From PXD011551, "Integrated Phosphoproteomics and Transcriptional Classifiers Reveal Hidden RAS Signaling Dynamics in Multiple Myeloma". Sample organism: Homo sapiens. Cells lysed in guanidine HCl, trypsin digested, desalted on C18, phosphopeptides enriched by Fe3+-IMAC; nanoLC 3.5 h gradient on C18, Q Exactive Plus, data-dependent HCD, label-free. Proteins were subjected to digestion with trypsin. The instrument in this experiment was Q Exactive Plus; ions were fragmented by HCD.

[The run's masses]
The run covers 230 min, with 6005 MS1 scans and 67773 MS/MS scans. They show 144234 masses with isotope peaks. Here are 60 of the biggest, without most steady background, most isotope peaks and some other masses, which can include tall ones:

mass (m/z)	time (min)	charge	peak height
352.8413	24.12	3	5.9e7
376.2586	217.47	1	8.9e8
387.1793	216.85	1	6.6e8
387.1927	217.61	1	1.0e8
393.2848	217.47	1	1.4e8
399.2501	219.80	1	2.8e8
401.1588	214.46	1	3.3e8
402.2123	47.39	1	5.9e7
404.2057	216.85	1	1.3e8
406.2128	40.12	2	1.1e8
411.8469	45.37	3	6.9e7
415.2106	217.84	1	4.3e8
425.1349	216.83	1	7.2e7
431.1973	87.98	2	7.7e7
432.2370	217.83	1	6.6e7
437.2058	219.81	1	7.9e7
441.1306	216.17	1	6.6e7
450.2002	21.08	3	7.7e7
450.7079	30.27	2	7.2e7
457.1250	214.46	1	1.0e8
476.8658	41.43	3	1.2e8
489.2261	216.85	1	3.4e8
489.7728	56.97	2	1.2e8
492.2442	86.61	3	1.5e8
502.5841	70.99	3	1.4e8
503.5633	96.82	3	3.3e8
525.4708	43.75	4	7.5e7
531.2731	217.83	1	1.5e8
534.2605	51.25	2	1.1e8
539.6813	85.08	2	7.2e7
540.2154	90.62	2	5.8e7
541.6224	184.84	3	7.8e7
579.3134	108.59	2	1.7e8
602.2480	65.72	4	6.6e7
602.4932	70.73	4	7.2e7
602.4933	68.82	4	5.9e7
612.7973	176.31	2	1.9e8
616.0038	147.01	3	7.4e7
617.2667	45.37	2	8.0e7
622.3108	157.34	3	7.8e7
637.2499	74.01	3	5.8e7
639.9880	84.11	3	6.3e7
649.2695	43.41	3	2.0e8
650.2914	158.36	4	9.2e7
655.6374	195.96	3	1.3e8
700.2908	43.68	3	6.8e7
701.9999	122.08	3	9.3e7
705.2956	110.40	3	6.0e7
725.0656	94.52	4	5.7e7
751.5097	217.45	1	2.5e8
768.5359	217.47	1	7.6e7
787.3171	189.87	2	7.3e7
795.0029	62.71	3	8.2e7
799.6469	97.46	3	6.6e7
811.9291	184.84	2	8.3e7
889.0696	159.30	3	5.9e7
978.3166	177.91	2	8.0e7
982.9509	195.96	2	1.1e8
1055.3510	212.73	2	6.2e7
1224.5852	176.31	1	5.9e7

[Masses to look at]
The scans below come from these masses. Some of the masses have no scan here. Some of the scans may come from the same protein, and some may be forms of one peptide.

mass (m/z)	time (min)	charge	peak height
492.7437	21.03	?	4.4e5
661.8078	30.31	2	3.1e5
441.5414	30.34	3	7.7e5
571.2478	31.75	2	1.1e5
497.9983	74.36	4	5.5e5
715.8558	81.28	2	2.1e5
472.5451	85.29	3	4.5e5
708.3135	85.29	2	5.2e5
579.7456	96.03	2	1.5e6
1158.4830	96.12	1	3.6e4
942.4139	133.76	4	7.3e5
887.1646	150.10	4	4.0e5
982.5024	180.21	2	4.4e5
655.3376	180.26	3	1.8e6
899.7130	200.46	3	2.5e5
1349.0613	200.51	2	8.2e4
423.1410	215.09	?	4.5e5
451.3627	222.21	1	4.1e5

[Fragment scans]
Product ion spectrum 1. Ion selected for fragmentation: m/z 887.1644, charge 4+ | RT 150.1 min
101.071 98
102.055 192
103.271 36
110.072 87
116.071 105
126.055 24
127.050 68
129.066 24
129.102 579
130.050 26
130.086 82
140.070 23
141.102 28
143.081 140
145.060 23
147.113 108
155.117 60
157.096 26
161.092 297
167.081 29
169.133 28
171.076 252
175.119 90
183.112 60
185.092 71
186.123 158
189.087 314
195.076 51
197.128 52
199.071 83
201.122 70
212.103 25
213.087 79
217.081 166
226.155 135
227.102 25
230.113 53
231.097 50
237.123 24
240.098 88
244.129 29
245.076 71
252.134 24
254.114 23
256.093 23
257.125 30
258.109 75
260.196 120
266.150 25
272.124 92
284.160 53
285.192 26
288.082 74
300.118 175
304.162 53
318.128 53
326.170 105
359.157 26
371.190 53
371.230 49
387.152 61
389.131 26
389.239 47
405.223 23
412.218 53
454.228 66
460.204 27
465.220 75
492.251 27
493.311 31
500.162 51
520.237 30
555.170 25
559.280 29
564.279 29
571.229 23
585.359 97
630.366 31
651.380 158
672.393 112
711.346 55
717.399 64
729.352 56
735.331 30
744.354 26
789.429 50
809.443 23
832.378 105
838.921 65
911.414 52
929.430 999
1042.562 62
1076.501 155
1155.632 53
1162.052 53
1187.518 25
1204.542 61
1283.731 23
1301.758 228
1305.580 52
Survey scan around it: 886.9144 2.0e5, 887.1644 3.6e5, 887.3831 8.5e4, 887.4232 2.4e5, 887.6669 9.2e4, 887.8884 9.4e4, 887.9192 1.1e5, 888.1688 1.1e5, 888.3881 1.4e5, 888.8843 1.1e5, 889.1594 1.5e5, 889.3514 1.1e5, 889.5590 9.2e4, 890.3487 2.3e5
Explained peaks: y1 147.113, y2 260.196, y3 389.239, y5 585.359, y6 672.393, y7 809.443, y7^2+ 405.223, y12 1301.758, y12^2+ 651.380, y30^3+ 1076.501, b2 189.087, b3 318.128, y1-H2O 129.102, y1-NH3 130.086, y3-H2O 371.230, y12-H2O 1283.731, b2-H2O 171.076, b3-H2O 300.118, a2 161.092, internal SPV-H2O 266.150, internal DGV 272.124, internal SPV 284.160, internal VGK 285.192, internal DDG 288.082, internal PVE 326.170, internal DGVV 371.190, internal DDGV 387.152, internal TDDG 389.131, internal PKGPI 493.311, internal PKGPIH 630.366, Imm-Q 101.071, Imm-E 102.055, Imm-H 110.072
Top hit: TSETDDGVVGKSS(ph)DGEDEQQVPKGPIHSPVELK with an M+1 precursor - 40%; else TSETDDGVVGKS(ph)SDGEDEQQVPKGPIHSPVELK with an M+1 precursor - 35%; else TSET(ph)DDGVVGKSSDGEDEQQVPKGPIHSPVELK with an M+1 precursor - 10%
The site of the modification is ambiguous.

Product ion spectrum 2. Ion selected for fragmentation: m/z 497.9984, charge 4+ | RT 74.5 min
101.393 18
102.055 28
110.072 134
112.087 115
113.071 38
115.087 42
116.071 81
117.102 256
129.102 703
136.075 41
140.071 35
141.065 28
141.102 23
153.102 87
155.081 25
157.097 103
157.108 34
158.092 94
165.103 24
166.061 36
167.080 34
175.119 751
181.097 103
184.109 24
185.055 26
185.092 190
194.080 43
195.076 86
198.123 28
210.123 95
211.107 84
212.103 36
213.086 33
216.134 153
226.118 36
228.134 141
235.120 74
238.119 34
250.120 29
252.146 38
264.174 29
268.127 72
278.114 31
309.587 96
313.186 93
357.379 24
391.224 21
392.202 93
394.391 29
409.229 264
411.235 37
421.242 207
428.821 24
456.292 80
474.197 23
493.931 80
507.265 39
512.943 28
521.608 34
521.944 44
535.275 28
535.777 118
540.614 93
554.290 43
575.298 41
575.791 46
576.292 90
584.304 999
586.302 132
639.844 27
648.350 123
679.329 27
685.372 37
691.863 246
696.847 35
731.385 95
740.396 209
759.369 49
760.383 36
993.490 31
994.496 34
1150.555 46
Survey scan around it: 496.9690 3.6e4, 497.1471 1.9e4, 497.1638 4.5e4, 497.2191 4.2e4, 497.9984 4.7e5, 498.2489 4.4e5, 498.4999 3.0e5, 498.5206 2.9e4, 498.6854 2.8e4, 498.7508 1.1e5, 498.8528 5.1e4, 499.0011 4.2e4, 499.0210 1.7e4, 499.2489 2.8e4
Explained peaks: y1 175.119, y3 409.229, y5 685.372, y6^2+ 421.242, y8^2+ 507.265, y9^2+ 535.777, y10^2+ 584.304, y11^2+ 648.350, y12^2+ 691.863, y13^2+ 740.396, y13^3+ 493.931, b2 228.134, y1-H2O 157.108, y1-NH3 158.092, y3-NH3 392.202, y10-H2O^2+ 575.298, y10-NH3^2+ 575.791, y11-NH3^2+ 639.844, y13-H2O^2+ 731.385, b2-H2O 210.123, b2-NH3 211.107, internal PG 155.081, internal PS-CO 157.097, internal PS-H2O 167.080, internal PS 185.092, internal SK-H2O 198.123, internal PGG 212.103, internal SK 216.134, internal PH 235.120, internal PSK 313.186, Imm-H 110.072, Imm-R-NH3 112.087, Imm-Y 136.075
Top hit: VQTT(ph)PSKPGGDRYIPHR - 75%; else VQT(ph)TPSKPGGDRYIPHR - 25%
The site of the modification is ambiguous.

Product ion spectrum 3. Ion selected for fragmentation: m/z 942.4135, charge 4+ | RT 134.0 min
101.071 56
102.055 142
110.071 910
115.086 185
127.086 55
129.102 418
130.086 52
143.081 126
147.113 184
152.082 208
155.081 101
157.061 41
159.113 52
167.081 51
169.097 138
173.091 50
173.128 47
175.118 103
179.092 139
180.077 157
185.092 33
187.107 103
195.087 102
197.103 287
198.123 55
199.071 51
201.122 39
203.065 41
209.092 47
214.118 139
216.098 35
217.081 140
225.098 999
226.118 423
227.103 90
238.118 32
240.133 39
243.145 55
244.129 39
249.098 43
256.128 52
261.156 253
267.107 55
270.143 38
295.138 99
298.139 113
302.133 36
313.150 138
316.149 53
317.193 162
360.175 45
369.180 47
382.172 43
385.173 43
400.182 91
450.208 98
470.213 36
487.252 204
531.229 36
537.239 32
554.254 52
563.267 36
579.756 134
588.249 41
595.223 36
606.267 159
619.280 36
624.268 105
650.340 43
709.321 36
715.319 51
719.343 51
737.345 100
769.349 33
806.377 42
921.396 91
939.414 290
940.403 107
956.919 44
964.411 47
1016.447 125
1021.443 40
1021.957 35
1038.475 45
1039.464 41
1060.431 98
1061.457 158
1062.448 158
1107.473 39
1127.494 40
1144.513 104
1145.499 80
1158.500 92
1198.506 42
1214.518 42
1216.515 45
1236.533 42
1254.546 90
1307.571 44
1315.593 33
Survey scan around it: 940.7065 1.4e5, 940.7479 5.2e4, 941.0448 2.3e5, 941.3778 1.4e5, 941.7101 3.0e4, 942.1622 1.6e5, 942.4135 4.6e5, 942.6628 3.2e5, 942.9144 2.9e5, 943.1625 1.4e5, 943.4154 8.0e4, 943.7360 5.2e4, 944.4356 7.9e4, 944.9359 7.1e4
Explained peaks: y1 147.113, y2 261.156, y4 487.252, y4^2+ 244.129, b2 225.098, b4 450.208, b5 537.239, b6 624.268, b7 737.345, b7^2+ 369.180, b9 939.414, b9^2+ 470.213, b10 1038.475, b11^2+ 563.267, b12 1254.546, y1-H2O 129.102, y1-NH3 130.086, y2-H2O 243.145, y9-H3PO4 1016.447, y10-H3PO4 1144.513, y13-H3PO4^2+ 709.321, y17-H3PO4^2+ 956.919, y21-NH3^2+ 1198.506, y24-H3PO4^2+ 1315.593, b6-H2O 606.267, b7-H2O 719.343, b7-H2O^2+ 360.175, b8-H2O 806.377, b9-H2O 921.396, b10-NH3 1021.443, b11-H2O^2+ 554.254, b12-H2O 1236.533, b12-NH3^2+ 619.280, a2 197.103, internal VS-CO 159.113, internal SP-H2O 167.081, internal VS-H2O 169.097, internal SL-CO 173.128, internal SP 185.092, internal VS 187.107, internal PQ-CO 198.123, internal SE-H2O 199.071, internal SL 201.122, internal SD 203.065, internal PE-H2O 209.092, internal QS 216.098, internal SE 217.081, internal PQ 226.118, internal PE 227.103, internal EH-H2O 249.098, internal EH 267.107, internal SPQ-H2O 295.138, internal LSD-H2O 298.139, internal SDV 302.133, internal SPQ 313.150, internal LSD 316.149, internal SPQS 400.182, Imm-Q 101.071, Imm-E 102.055, Imm-H 110.071
Top hit: HSPQSSLSDVSEVSSVEHTQESSVQGSC(cam)RS(ph)PENK with an M+1 precursor - 65%; else HSPQSSLSDVSEVSSVEHTQESSVQGS(ph)C(cam)RSPENK with an M+1 precursor - 15%; else HSPQSSLSDVSEVSSVEHTQES(ph)SVQGSC(cam)RSPENK with an M+1 precursor - 5%
The site of the modification is ambiguous.

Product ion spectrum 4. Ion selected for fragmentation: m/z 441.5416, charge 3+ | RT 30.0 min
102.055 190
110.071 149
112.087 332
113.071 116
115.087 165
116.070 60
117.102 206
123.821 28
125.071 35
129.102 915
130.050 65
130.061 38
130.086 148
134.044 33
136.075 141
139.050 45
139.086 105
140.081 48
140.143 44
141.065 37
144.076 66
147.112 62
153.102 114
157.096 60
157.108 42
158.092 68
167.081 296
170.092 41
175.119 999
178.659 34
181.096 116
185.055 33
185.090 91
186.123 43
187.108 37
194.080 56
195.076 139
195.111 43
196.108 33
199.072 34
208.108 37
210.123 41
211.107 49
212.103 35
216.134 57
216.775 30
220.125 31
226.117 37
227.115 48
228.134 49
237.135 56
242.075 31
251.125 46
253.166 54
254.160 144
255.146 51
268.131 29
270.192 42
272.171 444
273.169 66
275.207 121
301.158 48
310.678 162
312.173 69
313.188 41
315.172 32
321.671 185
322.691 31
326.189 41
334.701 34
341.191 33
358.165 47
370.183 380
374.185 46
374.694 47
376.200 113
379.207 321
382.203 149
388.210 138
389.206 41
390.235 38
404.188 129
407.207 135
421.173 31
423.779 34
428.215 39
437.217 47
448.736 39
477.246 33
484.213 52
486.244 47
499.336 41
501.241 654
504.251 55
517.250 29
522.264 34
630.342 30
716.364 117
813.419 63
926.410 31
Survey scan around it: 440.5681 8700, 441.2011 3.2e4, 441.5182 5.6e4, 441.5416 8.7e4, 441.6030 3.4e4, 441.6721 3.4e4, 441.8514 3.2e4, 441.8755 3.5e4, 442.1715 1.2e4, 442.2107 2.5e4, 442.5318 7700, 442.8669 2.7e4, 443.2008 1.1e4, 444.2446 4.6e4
Explained peaks: y1 175.119, y4 404.188, y5 501.241, y5^2+ 251.125, y6^2+ 315.172, y7 716.364, y8 813.419, b2 228.134, y1-H2O 157.108, y1-NH3 158.092, y5-NH3 484.213, y9-H3PO4^2+ 448.736, b2-H2O 210.123, b2-NH3 211.107, internal PGG 212.103, internal PSK 313.188, Imm-R-NH3 112.087
Top hit: VQTT(ph)PSKPGGDR - 90%; else VQT(ph)TPSKPGGDR - 10%
The site of the modification is ambiguous.

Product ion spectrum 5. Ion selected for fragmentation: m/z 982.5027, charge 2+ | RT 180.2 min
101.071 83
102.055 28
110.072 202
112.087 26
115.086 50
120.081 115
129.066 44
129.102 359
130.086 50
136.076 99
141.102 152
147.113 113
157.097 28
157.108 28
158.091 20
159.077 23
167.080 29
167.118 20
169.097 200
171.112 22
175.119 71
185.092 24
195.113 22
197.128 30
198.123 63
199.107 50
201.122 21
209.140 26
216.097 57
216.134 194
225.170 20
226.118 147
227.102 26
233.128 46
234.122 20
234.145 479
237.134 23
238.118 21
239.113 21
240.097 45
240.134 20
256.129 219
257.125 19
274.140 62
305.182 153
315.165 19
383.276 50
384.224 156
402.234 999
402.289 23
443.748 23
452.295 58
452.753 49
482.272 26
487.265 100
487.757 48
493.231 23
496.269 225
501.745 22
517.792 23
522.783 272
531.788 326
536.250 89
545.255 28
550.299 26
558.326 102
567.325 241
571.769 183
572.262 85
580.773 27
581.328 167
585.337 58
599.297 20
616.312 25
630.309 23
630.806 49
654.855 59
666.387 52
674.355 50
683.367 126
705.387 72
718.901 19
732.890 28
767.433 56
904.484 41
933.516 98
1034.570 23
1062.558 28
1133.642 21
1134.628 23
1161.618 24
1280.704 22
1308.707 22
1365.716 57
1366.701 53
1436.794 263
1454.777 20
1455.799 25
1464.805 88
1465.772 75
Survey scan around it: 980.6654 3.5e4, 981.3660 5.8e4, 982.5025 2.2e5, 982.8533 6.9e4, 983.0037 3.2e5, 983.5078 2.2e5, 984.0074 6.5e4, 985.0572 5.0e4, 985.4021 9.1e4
Explained peaks: y1 147.113, y2 234.145, y3 305.182, y4 402.234, y6 558.326, y7 705.387, y11^2+ 550.299, b3 383.276, b9^2+ 545.255, b10^2+ 580.773, b11^2+ 630.309, y1-H2O 129.102, y1-NH3 130.086, y2-H2O 216.134, y4-H2O 384.224, b4-H3PO4 452.295, b5-H3PO4 567.325, b6-H3PO4 666.387, b7-H3PO4 767.433, b8-H3PO4 904.484, b9-H3PO4^2+ 496.269, b9-H2O^2+ 536.250, b10-H3PO4 1062.558, b10-H3PO4^2+ 531.788, b10-H2O^2+ 571.769, b10-NH3^2+ 572.262, b11-H3PO4 1161.618, b11-H3PO4^2+ 581.328, b12-H3PO4 1308.707, b12-H3PO4^2+ 654.855, b13-H3PO4 1365.716, b13-H3PO4^2+ 683.367, b14-H3PO4 1464.805, b14-H3PO4^2+ 732.890, p-H3PO4^2+ 933.516, internal PA-CO 141.102, internal GV 157.097, internal SA 159.077, internal PA 169.097, internal AV 171.112, internal VP 197.128, internal VT 201.122, internal PAS-H2O 238.118, internal TH 239.113, internal PAS 256.129, Imm-H 110.072, Imm-R-NH3 112.087, Imm-F 120.081
Top hit: RILS(ph)DVTHSAVFGVPASK - 60%; else RILSDVT(ph)HSAVFGVPASK - 35%
The site of the modification is ambiguous.

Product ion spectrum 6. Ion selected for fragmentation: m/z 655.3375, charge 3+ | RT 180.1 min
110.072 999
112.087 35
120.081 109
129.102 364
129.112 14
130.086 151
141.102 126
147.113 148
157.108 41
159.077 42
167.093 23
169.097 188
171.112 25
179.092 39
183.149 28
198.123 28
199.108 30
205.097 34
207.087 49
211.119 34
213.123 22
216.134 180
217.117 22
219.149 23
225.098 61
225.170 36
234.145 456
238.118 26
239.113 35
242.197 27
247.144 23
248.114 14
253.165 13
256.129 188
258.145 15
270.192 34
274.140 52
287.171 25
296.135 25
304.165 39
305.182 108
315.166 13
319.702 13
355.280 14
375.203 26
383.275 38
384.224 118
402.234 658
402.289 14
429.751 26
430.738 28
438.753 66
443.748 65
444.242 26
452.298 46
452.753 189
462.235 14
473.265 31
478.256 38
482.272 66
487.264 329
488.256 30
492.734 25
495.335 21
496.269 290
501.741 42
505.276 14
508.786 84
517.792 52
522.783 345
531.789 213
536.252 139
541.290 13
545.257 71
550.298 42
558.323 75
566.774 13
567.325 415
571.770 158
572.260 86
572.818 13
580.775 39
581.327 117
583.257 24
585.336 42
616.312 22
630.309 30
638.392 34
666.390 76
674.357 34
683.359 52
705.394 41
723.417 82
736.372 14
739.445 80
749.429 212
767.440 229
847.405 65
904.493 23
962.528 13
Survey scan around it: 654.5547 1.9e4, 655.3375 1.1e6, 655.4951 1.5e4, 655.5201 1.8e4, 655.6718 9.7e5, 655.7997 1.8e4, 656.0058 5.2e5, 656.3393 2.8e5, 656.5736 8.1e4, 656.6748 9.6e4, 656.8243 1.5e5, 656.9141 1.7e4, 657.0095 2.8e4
Explained peaks: y1 147.113, y2 234.145, y3 305.182, y4 402.234, y6 558.323, y7 705.394, y10 962.528, y11^2+ 550.298, b2 270.192, b3 383.275, b8^2+ 501.741, b9^2+ 545.257, b10^2+ 580.775, b11^2+ 630.309, y1-H2O 129.102, y1-NH3 130.086, y2-H2O 216.134, y2-NH3 217.117, y3-H2O 287.171, y4-H2O 384.224, b2-NH3 253.165, b4-H3PO4 452.298, b5-H3PO4 567.325, b6-H3PO4 666.390, b7-H3PO4 767.440, b7-H2O 847.405, b8-H3PO4 904.493, b8-H3PO4^2+ 452.753, b8-H2O^2+ 492.734, b9-H3PO4^2+ 496.269, b9-H2O^2+ 536.252, b10-H3PO4^2+ 531.789, b10-H2O^2+ 571.770, b10-NH3^2+ 572.260, b11-H3PO4^2+ 581.327, a1 129.112, a2 242.197, a3 355.280, internal PA-CO 141.102, internal SA 159.077, internal PA 169.097, internal AV 171.112, internal FG 205.097, internal HS-H2O 207.087, internal TH-CO 211.119, internal VF-CO 219.149, internal HS 225.098, internal PAS-H2O 238.118, internal TH 239.113, internal VF 247.144, internal PAS 256.129, internal SAV 258.145, internal HSA 296.135, internal VFG 304.165, internal AVFG 375.203, Imm-H 110.072, Imm-R-NH3 112.087, Imm-F 120.081
Top hit: RILS(ph)DVTHSAVFGVPASK - 95%

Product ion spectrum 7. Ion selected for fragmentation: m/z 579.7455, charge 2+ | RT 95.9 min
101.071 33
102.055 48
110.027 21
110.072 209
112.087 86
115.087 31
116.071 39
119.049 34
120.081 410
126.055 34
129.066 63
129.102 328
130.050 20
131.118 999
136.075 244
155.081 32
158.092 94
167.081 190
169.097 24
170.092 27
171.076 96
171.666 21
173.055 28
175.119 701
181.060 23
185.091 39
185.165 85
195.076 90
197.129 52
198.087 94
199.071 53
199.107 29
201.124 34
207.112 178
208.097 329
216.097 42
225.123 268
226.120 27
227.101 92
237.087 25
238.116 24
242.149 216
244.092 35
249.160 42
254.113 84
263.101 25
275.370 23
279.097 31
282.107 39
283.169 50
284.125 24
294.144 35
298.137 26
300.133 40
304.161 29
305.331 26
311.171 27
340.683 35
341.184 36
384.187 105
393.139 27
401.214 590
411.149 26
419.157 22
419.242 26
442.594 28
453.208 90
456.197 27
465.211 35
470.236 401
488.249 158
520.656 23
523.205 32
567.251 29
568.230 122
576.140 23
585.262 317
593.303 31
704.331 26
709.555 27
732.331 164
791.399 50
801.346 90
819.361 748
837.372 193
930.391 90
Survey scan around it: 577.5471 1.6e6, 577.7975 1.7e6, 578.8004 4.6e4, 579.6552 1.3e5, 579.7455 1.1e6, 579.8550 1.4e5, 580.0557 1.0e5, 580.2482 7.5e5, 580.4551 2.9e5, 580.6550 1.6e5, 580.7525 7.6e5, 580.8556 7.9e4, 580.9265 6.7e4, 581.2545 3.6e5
Explained peaks: y1 175.119, y2 304.161, y3 401.214, y8^2+ 523.205, b2 242.149, y1-NH3 158.092, y3-NH3 384.187, y4-H3PO4 470.236, y5-H3PO4 585.262, y6-H3PO4 732.331, y7-H3PO4 819.361, b2-NH3 225.123, b3-H2O 311.171, internal QS-H2O 198.087, internal PE-CO 199.107, internal QS 216.097, internal PE 227.101, internal FD 263.101, Imm-Q 101.071, Imm-E 102.055, Imm-R-NH3 112.087, Imm-F 120.081
Top hit: LQSFDS(ph)PER - 98%

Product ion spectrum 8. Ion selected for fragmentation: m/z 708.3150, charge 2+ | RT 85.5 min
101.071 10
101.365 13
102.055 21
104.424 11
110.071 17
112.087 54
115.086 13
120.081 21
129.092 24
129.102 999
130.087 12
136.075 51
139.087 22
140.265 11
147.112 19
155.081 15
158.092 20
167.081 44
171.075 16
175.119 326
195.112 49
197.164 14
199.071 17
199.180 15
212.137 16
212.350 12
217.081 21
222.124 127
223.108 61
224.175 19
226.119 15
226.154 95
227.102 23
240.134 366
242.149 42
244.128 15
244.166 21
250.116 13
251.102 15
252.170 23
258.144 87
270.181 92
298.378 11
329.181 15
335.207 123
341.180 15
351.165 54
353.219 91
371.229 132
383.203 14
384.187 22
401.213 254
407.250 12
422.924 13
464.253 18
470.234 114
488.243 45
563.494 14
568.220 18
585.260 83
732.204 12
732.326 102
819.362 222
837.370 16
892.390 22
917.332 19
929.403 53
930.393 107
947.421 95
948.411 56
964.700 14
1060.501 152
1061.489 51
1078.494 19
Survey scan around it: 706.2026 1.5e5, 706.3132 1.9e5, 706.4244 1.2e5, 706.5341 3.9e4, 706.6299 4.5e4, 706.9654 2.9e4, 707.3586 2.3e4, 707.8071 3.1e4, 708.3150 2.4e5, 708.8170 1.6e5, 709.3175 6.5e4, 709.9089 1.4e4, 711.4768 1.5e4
Explained peaks: y1 175.119, y3 401.213, y7 917.332, b2 258.144, b3 371.229, y1-NH3 158.092, y3-H2O 383.203, y3-NH3 384.187, y4-H3PO4 470.234, y5-H3PO4 585.260, y6-H3PO4 732.326, y7-H3PO4 819.362, y8-H3PO4 947.421, y9-H3PO4 1060.501, b2-H2O 240.134, b3-H2O 353.219, a1 102.055, internal PE 227.102, internal LQ 242.149, internal LQS 329.181, Imm-Q 101.071, Imm-R-NH3 112.087, Imm-F 120.081
Top hit: EKLQSFDS(ph)PER - 98%

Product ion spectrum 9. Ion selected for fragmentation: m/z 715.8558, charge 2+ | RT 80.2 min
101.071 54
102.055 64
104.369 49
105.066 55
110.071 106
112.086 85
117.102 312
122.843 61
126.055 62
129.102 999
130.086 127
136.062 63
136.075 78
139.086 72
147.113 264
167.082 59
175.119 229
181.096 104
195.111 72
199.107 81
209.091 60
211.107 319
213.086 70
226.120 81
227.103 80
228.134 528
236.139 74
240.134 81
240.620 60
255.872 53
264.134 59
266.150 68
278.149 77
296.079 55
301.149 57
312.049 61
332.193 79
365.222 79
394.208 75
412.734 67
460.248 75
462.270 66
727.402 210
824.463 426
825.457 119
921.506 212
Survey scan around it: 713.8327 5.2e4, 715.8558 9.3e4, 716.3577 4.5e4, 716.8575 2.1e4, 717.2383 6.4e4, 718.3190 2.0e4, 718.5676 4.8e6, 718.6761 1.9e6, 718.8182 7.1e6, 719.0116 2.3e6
Explained peaks: y1 147.113, y3 332.193, y4 460.248, y7 727.402, y8 824.463, y8^2+ 412.734, y9 921.506, b2 228.134, y1-H2O 129.102, y1-NH3 130.086, b2-NH3 211.107, internal PPA 266.150, internal PPPAV 462.270, Imm-Q 101.071
Top hit: VQTT(ph)PPPAVQGQK - 70%; else VQT(ph)TPPPAVQGQK - 30%
The site of the modification is ambiguous.

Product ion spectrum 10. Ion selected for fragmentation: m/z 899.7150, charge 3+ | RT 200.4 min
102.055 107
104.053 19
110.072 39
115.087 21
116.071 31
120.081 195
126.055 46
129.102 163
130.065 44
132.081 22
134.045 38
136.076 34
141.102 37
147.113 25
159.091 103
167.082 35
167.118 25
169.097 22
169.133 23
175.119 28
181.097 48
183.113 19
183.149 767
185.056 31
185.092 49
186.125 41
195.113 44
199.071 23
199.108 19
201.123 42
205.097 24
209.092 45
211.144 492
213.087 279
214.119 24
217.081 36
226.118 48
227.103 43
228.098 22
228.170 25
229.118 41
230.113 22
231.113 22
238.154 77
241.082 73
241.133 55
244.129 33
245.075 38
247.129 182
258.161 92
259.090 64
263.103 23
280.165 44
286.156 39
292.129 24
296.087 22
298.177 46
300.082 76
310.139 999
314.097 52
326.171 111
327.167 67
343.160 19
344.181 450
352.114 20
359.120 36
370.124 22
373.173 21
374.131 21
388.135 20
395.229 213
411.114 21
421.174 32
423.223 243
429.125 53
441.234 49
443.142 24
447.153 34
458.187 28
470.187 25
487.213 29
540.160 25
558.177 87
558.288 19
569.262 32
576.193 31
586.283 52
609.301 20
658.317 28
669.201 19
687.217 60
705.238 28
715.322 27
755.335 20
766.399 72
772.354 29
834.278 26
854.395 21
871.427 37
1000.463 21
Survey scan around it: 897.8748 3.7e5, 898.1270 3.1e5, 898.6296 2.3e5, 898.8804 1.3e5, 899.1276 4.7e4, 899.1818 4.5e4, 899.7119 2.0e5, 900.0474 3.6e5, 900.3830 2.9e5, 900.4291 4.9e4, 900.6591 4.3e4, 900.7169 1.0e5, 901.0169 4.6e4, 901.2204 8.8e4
Explained peaks: y1 134.045, y2 247.129, y3 344.181, y7 766.399, b2 286.156, b5 658.317, b6 772.354, b7 871.427, b8 1000.463, y2-H2O 229.118, y3-H2O 326.171, b6-NH3 755.335, b7-NH3 854.395, a2 258.161, internal PPD 310.139, internal ENV 343.160, internal DEN 359.120, internal EEE-H2O 370.124, internal KDE 373.173, internal EEE 388.135, internal PPDL 423.223, internal DENV 458.187, internal KDEN 487.213, Imm-E 102.055, Imm-F 120.081, Imm-W 159.091
Top hit: WVKDENVEFDS(ph)DEEEPPDLPLD - 90%

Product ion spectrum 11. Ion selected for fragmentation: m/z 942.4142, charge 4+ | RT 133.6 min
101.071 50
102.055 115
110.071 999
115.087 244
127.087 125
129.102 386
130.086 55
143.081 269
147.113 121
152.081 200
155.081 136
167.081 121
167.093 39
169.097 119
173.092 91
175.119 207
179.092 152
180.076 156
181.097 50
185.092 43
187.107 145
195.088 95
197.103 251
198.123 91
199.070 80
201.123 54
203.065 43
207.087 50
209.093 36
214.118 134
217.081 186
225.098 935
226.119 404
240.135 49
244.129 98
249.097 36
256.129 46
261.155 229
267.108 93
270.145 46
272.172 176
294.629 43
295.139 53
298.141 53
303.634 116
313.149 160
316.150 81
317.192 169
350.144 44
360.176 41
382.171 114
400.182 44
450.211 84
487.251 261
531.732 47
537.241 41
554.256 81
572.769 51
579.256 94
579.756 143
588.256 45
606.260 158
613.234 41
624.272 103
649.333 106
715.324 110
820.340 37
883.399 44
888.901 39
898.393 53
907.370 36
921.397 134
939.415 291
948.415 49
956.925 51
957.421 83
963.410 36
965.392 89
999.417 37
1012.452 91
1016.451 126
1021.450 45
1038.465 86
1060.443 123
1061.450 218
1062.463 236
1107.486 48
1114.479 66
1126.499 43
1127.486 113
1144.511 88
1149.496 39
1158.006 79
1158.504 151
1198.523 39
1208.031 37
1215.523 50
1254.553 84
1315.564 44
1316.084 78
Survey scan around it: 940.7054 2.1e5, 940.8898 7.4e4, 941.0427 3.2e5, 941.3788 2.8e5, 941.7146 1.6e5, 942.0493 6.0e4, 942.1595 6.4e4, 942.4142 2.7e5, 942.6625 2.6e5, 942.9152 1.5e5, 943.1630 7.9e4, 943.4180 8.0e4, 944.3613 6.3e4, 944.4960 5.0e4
Explained peaks: y1 147.113, y2 261.155, y4 487.251, y4^2+ 244.129, b2 225.098, b4 450.211, b5 537.241, b6 624.272, b9 939.415, b12 1254.553, y1-H2O 129.102, y1-NH3 130.086, y9-H3PO4 1016.451, y10-H3PO4 1144.511, y10-NH3^2+ 613.234, y17-H3PO4^2+ 956.925, b2-H2O 207.087, b6-H2O 606.260, b6-H2O^2+ 303.634, b7-H2O^2+ 360.176, b9-H2O 921.397, b10-NH3 1021.450, b11-H2O^2+ 554.256, a2 197.103, internal SP-H2O 167.081, internal VS-H2O 169.097, internal SP 185.092, internal VS 187.107, internal PQ-CO 198.123, internal SE-H2O 199.070, internal SL 201.123, internal SD 203.065, internal SE 217.081, internal PQ 226.119, internal EH-H2O 249.097, internal EH 267.108, internal SPQ-H2O 295.139, internal LSD-H2O 298.141, internal SPQ 313.149, internal LSD 316.150, internal SPQS 400.182, Imm-Q 101.071, Imm-E 102.055, Imm-H 110.071, y17-H3PO4^2+ isotope 957.421
Top hit: HSPQSSLSDVSEVSSVEHTQESSVQGSC(cam)RS(ph)PENK with an M+1 precursor - 75%; else HSPQSSLSDVSEVSSVEHTQESSVQGS(ph)C(cam)RSPENK with an M+1 precursor - 15%
The site of the modification is ambiguous.

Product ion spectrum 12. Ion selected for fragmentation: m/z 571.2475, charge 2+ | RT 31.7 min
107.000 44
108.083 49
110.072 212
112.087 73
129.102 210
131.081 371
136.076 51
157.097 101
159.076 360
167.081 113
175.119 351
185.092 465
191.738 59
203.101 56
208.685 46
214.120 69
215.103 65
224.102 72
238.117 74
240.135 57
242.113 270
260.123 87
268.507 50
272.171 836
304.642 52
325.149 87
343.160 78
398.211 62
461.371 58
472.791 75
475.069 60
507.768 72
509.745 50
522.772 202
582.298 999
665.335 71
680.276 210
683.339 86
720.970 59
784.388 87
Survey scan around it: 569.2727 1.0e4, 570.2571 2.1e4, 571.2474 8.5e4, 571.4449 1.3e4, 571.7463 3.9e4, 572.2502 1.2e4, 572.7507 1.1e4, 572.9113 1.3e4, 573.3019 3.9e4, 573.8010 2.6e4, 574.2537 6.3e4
Explained peaks: y1 175.119, y2 272.171, y6 680.276, b2 159.076, b3 260.123, y4-H3PO4 398.211, y6-H3PO4 582.298, y8-H3PO4 784.388, b3-H2O 242.113, b4-H2O 343.160, a2 131.081, internal PS-CO 157.097, internal PS-H2O 167.081, internal PS 185.092, internal TT 203.101, Imm-R-NH3 112.087
Top hit: SATTTPSGS(ph)PR - 85%

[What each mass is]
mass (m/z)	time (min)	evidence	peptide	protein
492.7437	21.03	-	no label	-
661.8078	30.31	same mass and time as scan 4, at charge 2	VQTT(ph)PSKPGGDR (site uncertain)	CDC20
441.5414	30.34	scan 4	VQTT(ph)PSKPGGDR (site uncertain)	CDC20
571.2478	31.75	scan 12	SATTTPSGS(ph)PR	AAK1
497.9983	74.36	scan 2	VQTT(ph)PSKPGGDRYIPHR (site uncertain)	CDC20
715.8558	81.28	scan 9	VQTT(ph)PPPAVQGQK (site uncertain)	AAK1
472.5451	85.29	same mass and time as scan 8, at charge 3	EKLQSFDS(ph)PER	RBM6
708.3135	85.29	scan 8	EKLQSFDS(ph)PER	RBM6
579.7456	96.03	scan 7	LQSFDS(ph)PER	RBM6
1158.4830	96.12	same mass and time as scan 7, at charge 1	LQSFDS(ph)PER	RBM6
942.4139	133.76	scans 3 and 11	HSPQSSLSDVSEVSSVEHTQESSVQGSC(cam)RS(ph)PENK with an M+1 precursor (site uncertain)	NFIL3
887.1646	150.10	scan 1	TSETDDGVVGKSS(ph)DGEDEQQVPKGPIHSPVELK with an M+1 precursor (site uncertain)	NFIL3
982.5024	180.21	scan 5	RILS(ph)DVTHSAVFGVPASK (site uncertain)	AAK1
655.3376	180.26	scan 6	RILS(ph)DVTHSAVFGVPASK	AAK1
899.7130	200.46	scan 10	WVKDENVEFDS(ph)DEEEPPDLPLD	SCNM1
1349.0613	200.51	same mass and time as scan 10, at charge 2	WVKDENVEFDS(ph)DEEEPPDLPLD	SCNM1
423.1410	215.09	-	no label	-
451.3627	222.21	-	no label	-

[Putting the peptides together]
- Scans 1, 3 and 11: 2 peptides of Nuclear factor interleukin-3-regulated protein (NFIL3, Q16649). These scans cover residues 181-214 and 274-306 of its 462 residues.
- Scans 2 and 4: 2 peptides of Cell division cycle protein 20 homolog (CDC20, Q12834). These scans cover residues 67-83 of its 499 residues.
- Scans 5, 6, 9 and 12: 3 peptides of AP2-associated protein kinase 1 (AAK1, Q2M2I8). These scans cover residues 603-615, 634-651 and 670-680 of its 961 residues.
- Scans 7 and 8: 2 peptides of RNA-binding protein 6 (RBM6, P78332). These scans cover residues 1018-1028 of its 1123 residues.